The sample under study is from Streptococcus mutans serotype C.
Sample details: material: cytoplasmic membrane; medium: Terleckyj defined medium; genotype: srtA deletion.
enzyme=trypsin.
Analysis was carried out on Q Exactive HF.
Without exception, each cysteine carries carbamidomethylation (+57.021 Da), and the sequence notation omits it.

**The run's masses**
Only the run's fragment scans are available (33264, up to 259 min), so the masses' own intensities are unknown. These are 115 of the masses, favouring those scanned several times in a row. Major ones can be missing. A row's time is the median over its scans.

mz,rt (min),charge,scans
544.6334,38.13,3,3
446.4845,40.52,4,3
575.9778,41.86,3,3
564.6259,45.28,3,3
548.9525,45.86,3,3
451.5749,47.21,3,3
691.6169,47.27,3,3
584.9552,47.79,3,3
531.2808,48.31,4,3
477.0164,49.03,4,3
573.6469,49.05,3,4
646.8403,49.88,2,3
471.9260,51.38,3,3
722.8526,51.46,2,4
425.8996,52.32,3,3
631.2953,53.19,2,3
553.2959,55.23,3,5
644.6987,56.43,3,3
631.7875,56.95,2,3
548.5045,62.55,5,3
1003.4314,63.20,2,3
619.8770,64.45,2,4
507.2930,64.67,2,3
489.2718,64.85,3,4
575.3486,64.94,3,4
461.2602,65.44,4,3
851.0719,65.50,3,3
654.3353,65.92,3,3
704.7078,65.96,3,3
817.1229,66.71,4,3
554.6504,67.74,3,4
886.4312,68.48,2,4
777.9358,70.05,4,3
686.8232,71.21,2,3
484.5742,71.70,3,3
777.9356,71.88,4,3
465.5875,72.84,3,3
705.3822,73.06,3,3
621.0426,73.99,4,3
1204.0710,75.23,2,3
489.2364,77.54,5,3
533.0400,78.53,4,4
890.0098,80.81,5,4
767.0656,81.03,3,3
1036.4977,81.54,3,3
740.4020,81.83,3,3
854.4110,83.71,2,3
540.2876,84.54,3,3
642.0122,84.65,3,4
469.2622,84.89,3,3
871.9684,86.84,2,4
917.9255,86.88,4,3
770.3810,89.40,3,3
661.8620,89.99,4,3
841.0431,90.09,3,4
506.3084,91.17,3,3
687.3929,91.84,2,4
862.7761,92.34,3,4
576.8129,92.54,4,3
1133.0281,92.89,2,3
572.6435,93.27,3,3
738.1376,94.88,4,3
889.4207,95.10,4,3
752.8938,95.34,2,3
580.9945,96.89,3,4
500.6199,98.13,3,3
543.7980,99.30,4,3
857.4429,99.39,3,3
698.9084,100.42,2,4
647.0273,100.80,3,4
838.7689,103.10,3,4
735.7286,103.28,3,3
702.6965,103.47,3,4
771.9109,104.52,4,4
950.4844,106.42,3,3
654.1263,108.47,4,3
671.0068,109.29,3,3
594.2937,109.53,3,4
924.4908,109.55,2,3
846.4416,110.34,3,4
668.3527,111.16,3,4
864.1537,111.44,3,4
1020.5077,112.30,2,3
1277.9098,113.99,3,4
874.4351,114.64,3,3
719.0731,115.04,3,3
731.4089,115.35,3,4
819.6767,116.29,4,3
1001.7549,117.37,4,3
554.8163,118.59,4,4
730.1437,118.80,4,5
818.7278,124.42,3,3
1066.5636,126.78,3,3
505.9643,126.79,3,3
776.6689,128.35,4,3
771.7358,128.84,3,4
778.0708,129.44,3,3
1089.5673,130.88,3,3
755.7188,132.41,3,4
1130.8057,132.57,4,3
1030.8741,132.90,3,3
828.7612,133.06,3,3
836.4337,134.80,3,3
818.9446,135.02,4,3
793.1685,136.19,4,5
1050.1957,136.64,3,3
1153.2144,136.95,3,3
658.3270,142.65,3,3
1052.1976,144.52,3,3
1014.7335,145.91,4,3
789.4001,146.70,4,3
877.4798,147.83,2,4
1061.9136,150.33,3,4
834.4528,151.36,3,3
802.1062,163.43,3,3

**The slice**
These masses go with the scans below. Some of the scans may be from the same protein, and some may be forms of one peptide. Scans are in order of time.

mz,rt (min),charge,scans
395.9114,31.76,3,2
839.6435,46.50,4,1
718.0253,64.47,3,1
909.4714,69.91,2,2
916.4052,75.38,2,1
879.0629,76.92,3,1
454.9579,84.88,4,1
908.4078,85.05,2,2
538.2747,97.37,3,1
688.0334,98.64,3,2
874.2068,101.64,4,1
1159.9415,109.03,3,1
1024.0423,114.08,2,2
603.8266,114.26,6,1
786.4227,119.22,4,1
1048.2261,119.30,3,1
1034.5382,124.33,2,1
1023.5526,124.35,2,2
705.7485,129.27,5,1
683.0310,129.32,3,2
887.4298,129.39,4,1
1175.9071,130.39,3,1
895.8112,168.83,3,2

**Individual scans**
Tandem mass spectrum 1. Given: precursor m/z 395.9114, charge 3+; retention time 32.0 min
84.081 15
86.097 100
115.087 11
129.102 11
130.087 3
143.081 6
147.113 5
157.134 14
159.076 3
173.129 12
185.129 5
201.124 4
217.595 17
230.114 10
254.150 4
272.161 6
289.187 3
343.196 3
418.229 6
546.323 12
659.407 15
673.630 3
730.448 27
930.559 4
What it could be:
* IAASLALKEAAK	0.99
Fragment ions: {"84.081": "imm(K-NH3)", "86.097": "imm(L/I)", "115.087": "int AA-CO", "129.102": "y1-H2O", "130.087": "y1-NH3", "143.081": "int AA", "147.113": "y1", "157.134": "a2", "159.076": "int AS", "185.129": "b2", "201.124": "y2-NH3", "230.114": "int AAS", "272.161": "y3-NH3", "289.187": "y3", "343.196": "b4", "418.229": "y4", "546.323": "y5", "659.407": "y6", "730.448": "y7", "930.559": "y9"}

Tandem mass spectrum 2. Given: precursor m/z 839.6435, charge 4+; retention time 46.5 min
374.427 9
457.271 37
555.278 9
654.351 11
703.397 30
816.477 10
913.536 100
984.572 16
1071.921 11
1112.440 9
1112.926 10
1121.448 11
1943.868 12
What it could be:
* QTTEAHSESSQSSSHSNNEETLAPIDTGAVLK	0.60
Fragment ions: {"457.271": "y9^2+", "555.278": "int PIDTGA", "703.397": "y7", "816.477": "y8", "913.536": "y9", "984.572": "y10", "1121.448": "b21-NH3^2+"}

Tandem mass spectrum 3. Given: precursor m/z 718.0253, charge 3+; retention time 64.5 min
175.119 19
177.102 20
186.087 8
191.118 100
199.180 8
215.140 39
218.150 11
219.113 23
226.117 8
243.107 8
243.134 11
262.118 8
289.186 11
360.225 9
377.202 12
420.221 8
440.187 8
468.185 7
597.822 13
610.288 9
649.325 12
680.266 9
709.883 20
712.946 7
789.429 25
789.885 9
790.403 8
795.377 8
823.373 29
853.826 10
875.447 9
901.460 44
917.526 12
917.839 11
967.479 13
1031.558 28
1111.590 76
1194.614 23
What it could be:
* AFGGAGIDASGHPLPDDTLAAAK	0.90
Fragment ions: {"186.087": "int GGA", "191.118": "a2", "215.140": "int TL", "218.150": "y2", "219.113": "b2", "243.107": "int GGAG", "262.118": "int FGG", "289.186": "y3", "360.225": "y4", "789.885": "y16^2+", "901.460": "y9", "967.479": "y21^2+", "1111.590": "y11"}

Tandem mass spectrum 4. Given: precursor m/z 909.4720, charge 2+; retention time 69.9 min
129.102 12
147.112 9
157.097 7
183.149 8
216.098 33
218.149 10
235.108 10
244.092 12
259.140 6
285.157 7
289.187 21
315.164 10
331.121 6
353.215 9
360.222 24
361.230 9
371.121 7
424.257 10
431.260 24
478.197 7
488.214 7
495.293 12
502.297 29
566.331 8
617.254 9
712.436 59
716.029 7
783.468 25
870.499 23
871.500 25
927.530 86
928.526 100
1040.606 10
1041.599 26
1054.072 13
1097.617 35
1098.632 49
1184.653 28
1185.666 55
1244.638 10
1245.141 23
What it could be:
* GVFSNESGLGSAPIAAAAAK	0.99
Fragment ions: {"129.102": "a2", "147.112": "y1", "157.097": "b2", "216.098": "int GSA", "218.149": "y2", "235.108": "int FS", "244.092": "int NE", "285.157": "int AAAA", "289.187": "y3", "315.164": "int SGLG", "331.121": "int SNE", "353.215": "int APIA", "360.222": "y4", "424.257": "int PIAAA", "431.260": "y5", "488.214": "b5-NH3", "495.293": "int PIAAAA", "502.297": "y6", "617.254": "b6-NH3", "712.436": "y8", "783.468": "y9", "870.499": "y10", "871.500": "y10 isotope", "927.530": "y11", "928.526": "y11 isotope", "1040.606": "y12", "1097.617": "y13", "1184.653": "y14"}

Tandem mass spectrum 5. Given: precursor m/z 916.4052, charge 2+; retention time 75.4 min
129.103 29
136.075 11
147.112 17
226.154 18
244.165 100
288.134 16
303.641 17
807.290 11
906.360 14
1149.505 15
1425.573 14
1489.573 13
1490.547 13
What it could be:
* GTFMM(ox)VFDHYEDVPK	0.45
* GTFM(ox)MVFDHYEDVPK	0.40
These differ only in where the modification sits.
Fragment ions (best match): {"129.103": "y1-H2O", "136.075": "imm(Y)", "147.112": "y1", "226.154": "y2-H2O", "244.165": "y2", "288.134": "b3-H2O", "1149.505": "y9", "1425.573": "b12-CH4SO", "1489.573": "b12"}

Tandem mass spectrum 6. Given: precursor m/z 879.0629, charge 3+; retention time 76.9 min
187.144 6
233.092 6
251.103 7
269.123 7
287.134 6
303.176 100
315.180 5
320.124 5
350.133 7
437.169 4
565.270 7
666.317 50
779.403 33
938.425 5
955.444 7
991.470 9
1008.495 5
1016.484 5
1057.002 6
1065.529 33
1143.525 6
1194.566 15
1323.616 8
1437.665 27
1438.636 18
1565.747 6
What it could be:
* ADYSSMAGTWKNEEGQTLTFDQR	0.99
Fragment ions: {"233.092": "int YS-H2O", "251.103": "int YS", "269.123": "int GQT-H2O", "287.134": "int GQT", "303.176": "y2", "315.180": "int WK", "350.133": "b3", "437.169": "b4", "565.270": "y4", "666.317": "y5", "779.403": "y6", "955.444": "y16^2+", "991.470": "y8-NH3", "1008.495": "y8", "1065.529": "y9", "1143.525": "y20^2+", "1194.566": "y10", "1323.616": "y11", "1437.665": "y12", "1565.747": "y13"}

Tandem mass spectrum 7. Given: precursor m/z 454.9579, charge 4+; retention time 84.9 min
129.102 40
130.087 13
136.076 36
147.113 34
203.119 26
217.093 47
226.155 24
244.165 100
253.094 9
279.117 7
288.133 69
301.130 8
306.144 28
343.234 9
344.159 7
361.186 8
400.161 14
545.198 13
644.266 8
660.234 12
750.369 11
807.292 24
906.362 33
What it could be:
* GTFMMVFDHYEDVPK isolated at M+1	0.90
Fragment ions: {"129.102": "y1-H2O", "130.087": "y1-NH3", "136.076": "imm(Y)", "147.113": "y1", "226.155": "y2-H2O", "244.165": "y2", "253.094": "int DH", "279.117": "int FM", "288.133": "b3-H2O", "301.130": "int HY", "306.144": "b3", "343.234": "y3", "400.161": "int FDH", "545.198": "int DHYE", "750.369": "y6"}

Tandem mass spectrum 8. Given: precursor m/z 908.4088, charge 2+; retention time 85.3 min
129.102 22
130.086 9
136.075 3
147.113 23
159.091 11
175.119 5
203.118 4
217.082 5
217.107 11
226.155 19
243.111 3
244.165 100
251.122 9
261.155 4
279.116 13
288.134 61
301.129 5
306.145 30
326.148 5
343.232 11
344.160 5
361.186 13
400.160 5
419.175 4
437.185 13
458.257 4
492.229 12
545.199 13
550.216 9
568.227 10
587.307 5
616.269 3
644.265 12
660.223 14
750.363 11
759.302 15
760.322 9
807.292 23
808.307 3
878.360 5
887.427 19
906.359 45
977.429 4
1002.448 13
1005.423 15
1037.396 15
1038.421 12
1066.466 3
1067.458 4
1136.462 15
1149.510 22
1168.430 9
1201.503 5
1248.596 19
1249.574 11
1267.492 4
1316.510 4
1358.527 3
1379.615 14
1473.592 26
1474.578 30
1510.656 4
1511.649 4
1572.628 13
What it could be:
* GTFMMVFDHYEDVPK	0.99
Fragment ions: {"129.102": "y1-H2O", "130.086": "y1-NH3", "136.075": "imm(Y)", "147.113": "y1", "226.155": "y2-H2O", "244.165": "y2", "251.122": "int FM-CO", "279.116": "int FM", "288.134": "b3-H2O", "301.129": "int HY", "306.145": "b3", "343.232": "y3", "400.160": "int FDH", "419.175": "b4-H2O", "437.185": "b4", "458.257": "y4", "545.199": "int DHYE", "550.216": "b5-H2O", "568.227": "b5", "587.307": "y5", "750.363": "y6", "887.427": "y7", "1002.448": "y8", "1066.466": "b9", "1149.510": "y9", "1248.596": "y10", "1379.615": "y11", "1473.592": "b12", "1510.656": "y12", "1511.649": "y12 isotope", "1572.628": "b13"}

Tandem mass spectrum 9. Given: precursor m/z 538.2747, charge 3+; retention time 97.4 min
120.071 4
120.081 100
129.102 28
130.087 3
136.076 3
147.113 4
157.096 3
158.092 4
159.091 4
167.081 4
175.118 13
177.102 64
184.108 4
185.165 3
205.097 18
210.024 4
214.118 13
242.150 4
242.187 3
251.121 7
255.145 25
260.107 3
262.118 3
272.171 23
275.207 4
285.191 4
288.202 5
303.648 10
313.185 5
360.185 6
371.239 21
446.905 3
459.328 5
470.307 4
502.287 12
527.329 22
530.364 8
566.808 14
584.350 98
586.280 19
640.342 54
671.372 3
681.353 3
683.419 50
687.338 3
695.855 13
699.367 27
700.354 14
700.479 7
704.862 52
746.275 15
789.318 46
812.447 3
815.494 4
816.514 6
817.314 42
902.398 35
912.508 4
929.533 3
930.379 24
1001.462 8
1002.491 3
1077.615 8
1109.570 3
What it could be:
* GFEFENAIVGGVVPR, carrying a sodium ion in place of a proton (+21.982 Da) at an undetermined site	0.90
Fragment ions: {"120.081": "imm(F)", "129.102": "int VG-CO", "157.096": "int VG", "158.092": "y1-NH3", "175.118": "y1", "177.102": "a2", "205.097": "b2", "214.118": "int VGG", "255.145": "y2-NH3", "272.171": "y2", "313.185": "int VGGV", "371.239": "y3", "470.307": "y4", "527.329": "y5", "566.808": "y11^2+", "584.350": "y6", "640.342": "y12^2+", "683.419": "y7", "695.855": "y13-H2O^2+", "704.862": "y13^2+", "746.275": "b6", "789.318": "a7", "817.314": "b7"}

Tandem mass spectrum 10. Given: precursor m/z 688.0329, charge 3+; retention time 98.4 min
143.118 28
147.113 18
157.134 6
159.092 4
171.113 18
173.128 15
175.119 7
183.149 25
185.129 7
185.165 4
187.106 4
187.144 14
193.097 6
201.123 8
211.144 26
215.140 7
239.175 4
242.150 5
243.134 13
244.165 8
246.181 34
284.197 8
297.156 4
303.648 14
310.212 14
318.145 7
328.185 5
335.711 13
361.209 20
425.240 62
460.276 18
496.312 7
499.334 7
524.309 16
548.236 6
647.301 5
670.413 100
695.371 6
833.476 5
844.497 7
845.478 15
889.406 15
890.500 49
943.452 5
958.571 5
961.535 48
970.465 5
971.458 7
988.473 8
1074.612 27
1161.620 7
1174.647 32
What it could be:
* GLIESM(ox)ANGVLAGYPIVDVK	0.99
Fragment ions: {"143.118": "a2", "147.113": "y1", "157.134": "int LA-CO", "171.113": "b2", "183.149": "int PI-CO", "185.129": "int LA", "211.144": "int PI", "215.140": "int IE-CO", "242.150": "int LAG", "243.134": "int IE", "246.181": "y2", "284.197": "b3", "310.212": "int PIV", "318.145": "int GYP", "328.185": "int IVD", "335.711": "y6^2+", "361.209": "y3", "425.240": "int PIVD", "460.276": "y4", "524.309": "int PIVDV", "647.301": "b6", "670.413": "y6", "833.476": "y7", "889.406": "b9", "890.500": "y8", "961.535": "y9", "970.465": "b10-H2O", "971.458": "b10-NH3", "988.473": "b10", "1074.612": "y10"}

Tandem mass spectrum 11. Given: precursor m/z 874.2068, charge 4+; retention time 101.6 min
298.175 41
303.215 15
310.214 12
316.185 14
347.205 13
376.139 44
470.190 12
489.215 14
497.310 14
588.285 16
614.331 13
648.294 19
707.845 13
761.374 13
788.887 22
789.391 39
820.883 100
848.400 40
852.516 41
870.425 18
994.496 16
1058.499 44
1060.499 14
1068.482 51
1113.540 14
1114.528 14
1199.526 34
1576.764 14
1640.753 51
What it could be:
* TAKPVILEPMM(ox)LVTITVPEENLGDVM(ox)GHVTAR	0.50
* TAKPVILEPM(ox)MLVTITVPEENLGDVM(ox)GHVTAR	0.40
These differ only in where the modification sits.
Fragment ions (best match): {"298.175": "int TVP", "310.214": "int PVI", "316.185": "int TIT", "347.205": "y3", "376.139": "int PMM(ox)", "470.190": "int PEEN", "497.310": "b5", "614.331": "b11^2+", "707.845": "y13^2+", "788.887": "y15-CH4SO^2+", "789.391": "y15-CH4SO^2+ isotope", "820.883": "y15^2+", "852.516": "b8", "870.425": "y16^2+", "1058.499": "y10", "1640.753": "y15"}

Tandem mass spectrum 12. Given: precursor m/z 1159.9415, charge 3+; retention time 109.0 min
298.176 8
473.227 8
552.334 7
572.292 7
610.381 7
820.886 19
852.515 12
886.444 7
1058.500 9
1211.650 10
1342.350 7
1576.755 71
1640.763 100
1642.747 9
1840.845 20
What it could be:
* TAKPVILEPMMLVTITVPEENLGDVM(ox)GHVTAR	0.60
Fragment ions: {"298.176": "int TVP", "552.334": "int PVILE", "572.292": "int PMMLV", "820.886": "y15^2+", "852.515": "b8", "1058.500": "y10", "1211.650": "b11", "1576.755": "y15-CH4SO", "1640.763": "y15"}

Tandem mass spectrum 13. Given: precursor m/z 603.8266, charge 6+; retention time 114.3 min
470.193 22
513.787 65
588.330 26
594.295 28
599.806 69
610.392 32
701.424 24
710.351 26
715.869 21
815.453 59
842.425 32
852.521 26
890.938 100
What it could be:
* TAKPVILEPMMLVTITVPEENLGDVMGHVTARR	0.60
Fragment ions: {"513.787": "y9^2+", "594.295": "y16^3+", "599.806": "y11^2+", "610.392": "b6", "842.425": "y15^2+", "852.521": "b8", "890.938": "y16^2+"}

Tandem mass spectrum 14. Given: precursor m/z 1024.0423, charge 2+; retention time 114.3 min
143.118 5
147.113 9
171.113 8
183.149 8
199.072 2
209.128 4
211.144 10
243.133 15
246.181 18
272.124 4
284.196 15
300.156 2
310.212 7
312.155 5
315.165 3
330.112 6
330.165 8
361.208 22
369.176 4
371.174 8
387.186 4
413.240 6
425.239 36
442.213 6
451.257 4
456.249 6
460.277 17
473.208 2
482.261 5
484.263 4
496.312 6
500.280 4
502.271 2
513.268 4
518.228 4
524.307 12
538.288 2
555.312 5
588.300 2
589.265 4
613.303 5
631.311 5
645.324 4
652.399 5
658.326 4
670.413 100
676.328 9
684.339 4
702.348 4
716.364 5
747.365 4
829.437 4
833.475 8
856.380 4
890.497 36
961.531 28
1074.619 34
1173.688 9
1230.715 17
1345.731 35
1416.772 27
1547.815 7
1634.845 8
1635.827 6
Against scan 10, the neutral mass is about 15.01 Da lighter. Shared peaks include that scan's y2, y3, y4, y6, y7, y8, y9 and y10.
What it could be:
* GLIESMAN(deam)GVLAGYPIVDVK	0.99
Fragment ions: {"143.118": "a2", "147.113": "y1", "171.113": "b2", "183.149": "int PI-CO", "211.144": "int PI", "243.133": "int IE", "246.181": "y2", "272.124": "int N(deam)GV", "284.196": "b3", "310.212": "int PIV", "312.155": "int IES-H2O", "330.165": "int IES", "361.208": "y3", "413.240": "b4", "425.239": "int PIVD", "460.277": "y4", "482.261": "b5-H2O", "524.307": "int PIVDV", "613.303": "b6-H2O", "631.311": "b6", "652.399": "y6-H2O", "670.413": "y6", "684.339": "b7-H2O", "702.348": "b7", "833.475": "y7", "856.380": "b9-H2O", "890.497": "y8", "961.531": "y9", "1074.619": "y10", "1173.688": "y11", "1230.715": "y12", "1345.731": "y13", "1416.772": "y14", "1547.815": "y15", "1634.845": "y16"}

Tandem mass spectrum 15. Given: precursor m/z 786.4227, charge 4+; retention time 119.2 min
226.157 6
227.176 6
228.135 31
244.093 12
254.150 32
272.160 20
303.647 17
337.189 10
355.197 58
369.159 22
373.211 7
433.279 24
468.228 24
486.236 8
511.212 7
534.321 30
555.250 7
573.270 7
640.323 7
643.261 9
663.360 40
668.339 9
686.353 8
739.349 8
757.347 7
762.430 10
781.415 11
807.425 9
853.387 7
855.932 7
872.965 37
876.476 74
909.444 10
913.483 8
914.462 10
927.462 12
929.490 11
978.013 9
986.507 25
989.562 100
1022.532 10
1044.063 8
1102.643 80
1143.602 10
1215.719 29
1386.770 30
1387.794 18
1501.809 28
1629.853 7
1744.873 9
What it could be:
* GLTTPGMTVSLLNIDQDGNLLLNVETGTKK	0.99
Fragment ions: {"227.176": "int LL", "244.093": "int DQ", "254.150": "b3-H2O", "272.160": "b3", "355.197": "b4-H2O", "373.211": "b4", "433.279": "y4", "486.236": "int PGMTV", "534.321": "y5", "573.270": "int PGMTVS", "640.323": "b7-H2O", "663.360": "y6", "762.430": "y7", "872.965": "y16^2+", "876.476": "y8", "927.462": "b10-H2O", "929.490": "y17^2+", "978.013": "y18-NH3^2+", "986.507": "y18^2+", "989.562": "y9", "1102.643": "y10", "1215.719": "y11", "1386.770": "y13", "1501.809": "y14", "1629.853": "y15", "1744.873": "y16"}

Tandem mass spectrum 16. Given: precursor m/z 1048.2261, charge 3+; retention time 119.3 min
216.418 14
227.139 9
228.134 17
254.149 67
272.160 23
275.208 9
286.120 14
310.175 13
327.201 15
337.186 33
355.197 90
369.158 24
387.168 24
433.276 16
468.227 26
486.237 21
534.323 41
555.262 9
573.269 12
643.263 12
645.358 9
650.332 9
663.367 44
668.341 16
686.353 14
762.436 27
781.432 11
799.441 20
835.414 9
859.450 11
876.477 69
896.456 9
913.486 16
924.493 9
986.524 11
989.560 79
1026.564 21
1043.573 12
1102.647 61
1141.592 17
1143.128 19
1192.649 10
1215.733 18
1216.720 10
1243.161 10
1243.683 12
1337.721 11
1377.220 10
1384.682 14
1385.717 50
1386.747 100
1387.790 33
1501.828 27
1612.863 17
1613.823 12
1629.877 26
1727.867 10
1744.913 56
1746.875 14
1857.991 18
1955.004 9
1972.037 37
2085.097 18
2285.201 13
The same neutral mass as scan 15, in a different charge state and at about the same time. Shared peaks include scan 15's y7, y8, y9, y10, y11, y14, y15 and y18^2+.
What it could be:
* GLTTPGMTVSLLNIDQDGNLLLNVETGTKK	0.99
Fragment ions: {"228.134": "int LN", "254.149": "b3-H2O", "272.160": "b3", "275.208": "y2", "286.120": "int PGM", "327.201": "int LNV", "355.197": "b4-H2O", "387.168": "int TPGM", "433.276": "y4", "486.237": "int PGMTV", "534.323": "y5", "573.269": "int PGMTVS", "645.358": "y6-H2O", "663.367": "y6", "762.436": "y7", "859.450": "y8-NH3", "876.477": "y8", "986.524": "y18^2+", "989.560": "y9", "1102.647": "y10", "1143.128": "y21^2+", "1192.649": "y22^2+", "1215.733": "y11", "1243.161": "y23^2+", "1377.220": "y26-NH3^2+", "1385.717": "y26^2+", "1501.828": "y14", "1612.863": "y15-NH3", "1629.877": "y15", "1727.867": "y16-NH3", "1744.913": "y16", "1857.991": "y17", "1955.004": "y18-NH3", "1972.037": "y18", "2085.097": "y19", "2285.201": "y21"}

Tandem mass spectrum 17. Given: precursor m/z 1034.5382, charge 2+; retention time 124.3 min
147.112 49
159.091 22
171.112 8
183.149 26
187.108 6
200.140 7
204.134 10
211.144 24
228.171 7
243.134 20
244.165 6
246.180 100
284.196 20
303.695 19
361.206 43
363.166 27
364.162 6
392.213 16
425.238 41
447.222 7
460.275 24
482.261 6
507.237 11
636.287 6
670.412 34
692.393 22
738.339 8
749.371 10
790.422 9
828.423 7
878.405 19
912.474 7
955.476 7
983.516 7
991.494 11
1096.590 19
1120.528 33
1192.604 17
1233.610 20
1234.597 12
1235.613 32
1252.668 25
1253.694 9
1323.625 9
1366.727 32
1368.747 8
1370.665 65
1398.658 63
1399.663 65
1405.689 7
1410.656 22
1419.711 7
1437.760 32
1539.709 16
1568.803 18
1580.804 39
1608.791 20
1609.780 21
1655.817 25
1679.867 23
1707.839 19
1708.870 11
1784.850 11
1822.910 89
What it could be: unknown

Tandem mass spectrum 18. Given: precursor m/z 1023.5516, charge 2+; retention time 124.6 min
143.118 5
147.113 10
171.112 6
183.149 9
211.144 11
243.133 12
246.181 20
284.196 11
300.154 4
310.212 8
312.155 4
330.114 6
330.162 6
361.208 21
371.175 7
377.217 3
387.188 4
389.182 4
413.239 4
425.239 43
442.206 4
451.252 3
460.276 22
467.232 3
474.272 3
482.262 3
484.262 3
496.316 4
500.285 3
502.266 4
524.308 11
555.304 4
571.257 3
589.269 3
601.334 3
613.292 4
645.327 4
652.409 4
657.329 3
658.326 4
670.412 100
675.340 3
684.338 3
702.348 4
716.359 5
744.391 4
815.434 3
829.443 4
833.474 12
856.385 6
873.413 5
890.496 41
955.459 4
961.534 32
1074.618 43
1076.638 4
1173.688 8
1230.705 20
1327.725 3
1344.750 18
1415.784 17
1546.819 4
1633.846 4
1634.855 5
Relative to scan 14, the neutral mass is about 0.98 Da lighter. Recurring here: that scan's y4, y6, y7, y8, y9, y10, y11 and y12. Shifted by that mass: scan 14's y13 to 1344.750, y14 to 1415.784, y15 to 1546.819, y16 to 1633.846.
What it could be:
* GLIESMANGVLAGYPIVDVK	0.99
Fragment ions: {"143.118": "a2", "147.113": "y1", "171.112": "b2", "183.149": "int PI-CO", "211.144": "int PI", "243.133": "int IE", "246.181": "y2", "284.196": "b3", "310.212": "int PIV", "361.208": "y3", "389.182": "int AGYP", "413.239": "b4", "425.239": "int PIVD", "460.276": "y4", "482.262": "b5-H2O", "524.308": "int PIVDV", "670.412": "y6", "684.338": "b7-H2O", "702.348": "b7", "833.474": "y7", "856.385": "b9-NH3", "873.413": "b9", "890.496": "y8", "955.459": "b10-NH3", "961.534": "y9", "1074.618": "y10", "1173.688": "y11", "1230.705": "y12", "1327.725": "y13-NH3", "1344.750": "y13", "1415.784": "y14", "1546.819": "y15", "1633.846": "y16", "1634.855": "y16 isotope"}

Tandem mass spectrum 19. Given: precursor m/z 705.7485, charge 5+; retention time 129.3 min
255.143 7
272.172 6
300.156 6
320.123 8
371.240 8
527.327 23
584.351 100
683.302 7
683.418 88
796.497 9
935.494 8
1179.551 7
Relative to scan 9, this peptide measures about 1911.90 Da heavier. The peaks in common include that scan's y2, y3, y5, y6 and y7.
What it could be:
* GQFGDVWIEFTPNEEGKGFEFENAIVGGVVPR	0.60
Fragment ions: {"255.143": "y2-NH3", "272.172": "y2", "320.123": "int FGD", "371.240": "y3", "527.327": "y5", "584.351": "y6", "683.418": "y7", "796.497": "y8", "1179.551": "b10"}

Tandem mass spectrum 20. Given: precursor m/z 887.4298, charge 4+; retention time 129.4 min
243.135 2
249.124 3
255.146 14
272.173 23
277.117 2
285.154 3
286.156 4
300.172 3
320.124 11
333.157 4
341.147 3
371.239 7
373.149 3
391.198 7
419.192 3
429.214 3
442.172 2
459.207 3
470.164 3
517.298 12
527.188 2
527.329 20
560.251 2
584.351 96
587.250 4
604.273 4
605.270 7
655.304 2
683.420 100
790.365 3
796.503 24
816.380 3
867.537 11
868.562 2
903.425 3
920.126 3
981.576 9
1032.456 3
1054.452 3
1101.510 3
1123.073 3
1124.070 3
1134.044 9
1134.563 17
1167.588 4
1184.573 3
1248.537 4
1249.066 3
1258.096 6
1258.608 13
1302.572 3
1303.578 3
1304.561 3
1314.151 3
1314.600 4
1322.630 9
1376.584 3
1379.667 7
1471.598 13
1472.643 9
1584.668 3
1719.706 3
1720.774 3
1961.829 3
What it could be:
* GQFGDVWIEFTPNEEGKGFEFENAIVGGVVPR plus a sodium ion in place of a proton (+21.982 Da), site not determined	0.40
Fragment ions: {"243.135": "int IE", "249.124": "int FT", "255.146": "y2-NH3", "272.173": "y2", "277.117": "int EF", "286.156": "int VW", "300.172": "int WI", "320.124": "int FGD", "333.157": "b3", "371.239": "y3", "373.149": "b4-NH3", "419.192": "int FGDV", "429.214": "int WIE", "527.329": "y5", "584.351": "y6", "587.250": "b6-NH3", "604.273": "b6", "683.420": "y7", "790.365": "b7", "796.503": "y8", "867.537": "y9", "903.425": "b8", "981.576": "y10", "1134.044": "y21^2+", "1184.573": "y22^2+", "1258.096": "y23^2+", "1258.608": "y23^2+ isotope", "1322.630": "y24^2+"}

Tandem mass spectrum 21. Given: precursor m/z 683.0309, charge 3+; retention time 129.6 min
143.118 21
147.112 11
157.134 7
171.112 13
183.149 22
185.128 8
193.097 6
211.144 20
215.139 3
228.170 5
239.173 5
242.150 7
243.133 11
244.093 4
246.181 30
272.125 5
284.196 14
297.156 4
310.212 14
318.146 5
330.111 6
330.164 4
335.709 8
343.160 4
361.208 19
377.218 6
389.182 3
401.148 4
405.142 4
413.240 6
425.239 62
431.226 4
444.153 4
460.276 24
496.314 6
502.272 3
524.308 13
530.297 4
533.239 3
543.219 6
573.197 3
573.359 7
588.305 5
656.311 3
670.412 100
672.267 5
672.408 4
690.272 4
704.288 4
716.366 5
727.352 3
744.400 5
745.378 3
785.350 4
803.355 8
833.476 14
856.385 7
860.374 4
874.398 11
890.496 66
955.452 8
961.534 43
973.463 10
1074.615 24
Same neutral mass as scan 14, at another charge, but 15 min later. Shared peaks include scan 14's y2, y3, y4, y6, y7, y8, y9 and y10.
What it could be:
* GLIESMAN(deam)GVLAGYPIVDVK	0.95
Fragment ions: {"143.118": "a2", "147.112": "y1", "157.134": "int LA-CO", "171.112": "b2", "183.149": "int PI-CO", "185.128": "int LA", "211.144": "int PI", "215.139": "int IE-CO", "228.170": "y2-H2O", "242.150": "int LAG", "243.133": "int IE", "244.093": "int AN(deam)G", "246.181": "y2", "272.125": "int N(deam)GV", "284.196": "b3", "310.212": "int PIV", "318.146": "int GYP", "330.164": "int IES", "335.709": "y6^2+", "343.160": "int AN(deam)GV", "361.208": "y3", "389.182": "int AGYP", "405.142": "int SMAN(deam)", "413.240": "b4", "425.239": "int PIVD", "431.226": "int GYPI", "460.276": "y4", "524.308": "int PIVDV", "573.359": "y5", "670.412": "y6", "833.476": "y7", "856.385": "b9-H2O", "874.398": "b9", "890.496": "y8", "955.452": "b10-H2O", "961.534": "y9", "973.463": "b10", "1074.615": "y10"}

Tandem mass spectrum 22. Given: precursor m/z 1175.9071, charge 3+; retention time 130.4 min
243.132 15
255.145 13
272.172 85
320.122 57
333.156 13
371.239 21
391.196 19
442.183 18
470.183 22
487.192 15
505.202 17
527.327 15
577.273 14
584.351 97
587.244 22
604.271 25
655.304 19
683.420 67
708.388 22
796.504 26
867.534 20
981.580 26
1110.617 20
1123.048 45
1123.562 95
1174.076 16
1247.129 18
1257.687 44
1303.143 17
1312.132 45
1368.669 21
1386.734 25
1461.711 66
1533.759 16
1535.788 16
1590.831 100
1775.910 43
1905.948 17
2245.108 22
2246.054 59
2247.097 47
Compared with scan 9, the neutral mass is about 1912.90 Da heavier. Recurring here: that scan's y2, y3, y5, y6 and y7.
What it could be:
* GQFGDVWIEFTPN(deam)EEGKGFEFENAIVGGVVPR	0.80
Fragment ions: {"243.132": "int IE", "255.145": "y2-NH3", "272.172": "y2", "320.122": "int FGD", "333.156": "b3", "371.239": "y3", "487.192": "b5-H2O", "505.202": "b5", "527.327": "y5", "584.351": "y6", "587.244": "b6-NH3", "604.271": "b6", "683.420": "y7", "796.504": "y8", "867.534": "y9", "981.580": "y10", "1110.617": "y11", "1123.562": "y21^2+", "1174.076": "y22^2+", "1257.687": "y12", "1303.143": "y24-H2O^2+", "1312.132": "y24^2+", "1368.669": "y25^2+", "1386.734": "y13", "1461.711": "y26^2+", "1590.831": "y15", "1775.910": "y17"}

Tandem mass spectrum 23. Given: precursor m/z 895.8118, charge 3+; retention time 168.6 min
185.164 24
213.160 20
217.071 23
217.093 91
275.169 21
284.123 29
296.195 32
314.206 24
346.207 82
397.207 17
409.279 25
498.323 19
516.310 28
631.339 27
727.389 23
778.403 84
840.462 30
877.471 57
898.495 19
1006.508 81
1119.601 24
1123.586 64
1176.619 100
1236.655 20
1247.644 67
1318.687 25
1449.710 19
What it could be:
* IVTLAGDGIGPEIMAAGLEVFDAVAQK	0.99
Fragment ions: {"185.164": "a2", "213.160": "b2", "275.169": "y2", "284.123": "int GPE", "296.195": "b3-H2O", "314.206": "b3", "346.207": "y3", "397.207": "int IGPE", "409.279": "b4-H2O", "498.323": "b5", "516.310": "y5", "631.339": "y6", "727.389": "b8", "778.403": "y7", "840.462": "b9", "877.471": "y8", "1006.508": "y9", "1119.601": "y10", "1123.586": "b12", "1176.619": "y11", "1236.655": "b13", "1247.644": "y12", "1318.687": "y13", "1449.710": "y14"}

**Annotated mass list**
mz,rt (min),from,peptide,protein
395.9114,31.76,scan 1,IAASLALKEAAK,fusA
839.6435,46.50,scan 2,QTTEAHSESSQSSSHSNNEETLAPIDTGAVLK (uncertain),"DUF6287 domain-containing protein (Q53UB4), if the peptide is right"
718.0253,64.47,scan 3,AFGGAGIDASGHPLPDDTLAAAK,leuB
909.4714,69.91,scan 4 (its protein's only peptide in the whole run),GVFSNESGLGSAPIAAAAAK,Sodium:alanine symporter family protein (A0AAX1K3N9) (rests on one peptide)
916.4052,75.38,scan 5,GTFMM(ox)VFDHYEDVPK (site uncertain),fusA
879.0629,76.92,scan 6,ADYSSMAGTWKNEEGQTLTFDQR,DUF6287 domain-containing protein (Q53UB4)
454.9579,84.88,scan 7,GTFMMVFDHYEDVPK isolated at M+1,fusA
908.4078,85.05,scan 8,GTFMMVFDHYEDVPK,fusA
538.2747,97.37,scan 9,"GFEFENAIVGGVVPR, carrying a sodium ion in place of a proton (+21.982 Da) at an undetermined site",fusA
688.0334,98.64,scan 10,GLIESM(ox)ANGVLAGYPIVDVK,fusA
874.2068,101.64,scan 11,TAKPVILEPMM(ox)LVTITVPEENLGDVM(ox)GHVTAR (site uncertain),fusA
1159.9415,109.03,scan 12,TAKPVILEPMMLVTITVPEENLGDVM(ox)GHVTAR (uncertain),"fusA, if the peptide is right"
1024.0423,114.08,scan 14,GLIESMAN(deam)GVLAGYPIVDVK,fusA
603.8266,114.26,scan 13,TAKPVILEPMMLVTITVPEENLGDVMGHVTARR (uncertain),"fusA, if the peptide is right"
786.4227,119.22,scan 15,GLTTPGMTVSLLNIDQDGNLLLNVETGTKK,DUF6287 domain-containing protein (Q53UB4)
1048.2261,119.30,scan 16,GLTTPGMTVSLLNIDQDGNLLLNVETGTKK,DUF6287 domain-containing protein (Q53UB4)
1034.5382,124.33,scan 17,unassigned,-
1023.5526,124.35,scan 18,GLIESMANGVLAGYPIVDVK,fusA
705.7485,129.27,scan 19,GQFGDVWIEFTPNEEGKGFEFENAIVGGVVPR (uncertain),"fusA, if the peptide is right"
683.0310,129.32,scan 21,GLIESMAN(deam)GVLAGYPIVDVK,fusA
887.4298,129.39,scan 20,"GQFGDVWIEFTPNEEGKGFEFENAIVGGVVPR, carrying a sodium ion in place of a proton (+21.982 Da) at an undetermined site (only a guess)","fusA, if the peptide is right"
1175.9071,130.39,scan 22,GQFGDVWIEFTPN(deam)EEGKGFEFENAIVGGVVPR (uncertain),"fusA, if the peptide is right"
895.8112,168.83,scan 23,IVTLAGDGIGPEIMAAGLEVFDAVAQK,leuB

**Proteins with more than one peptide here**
- Scans 1, 5, 7, 8, 9, 10, 11, 14, 18 and 21: 5 peptides of Elongation factor G (fusA, Q8DVV4). These scans cover residues 520-534, 543-562, 582-625 and 665-679 of its 693 residues. Scans 12, 13, 19, 20 and 22 may belong here too.
- Scans 3 and 23: 2 peptides of 3-isopropylmalate dehydrogenase (leuB, Q8DTG3). These scans cover residues 4-30 and 41-63 of its 344 residues.
- Scans 6, 15 and 16: 2 peptides of DUF6287 domain-containing protein (Q53UB4). These scans cover residues 88-140 of its 195 residues. Scan 2 may belong here too.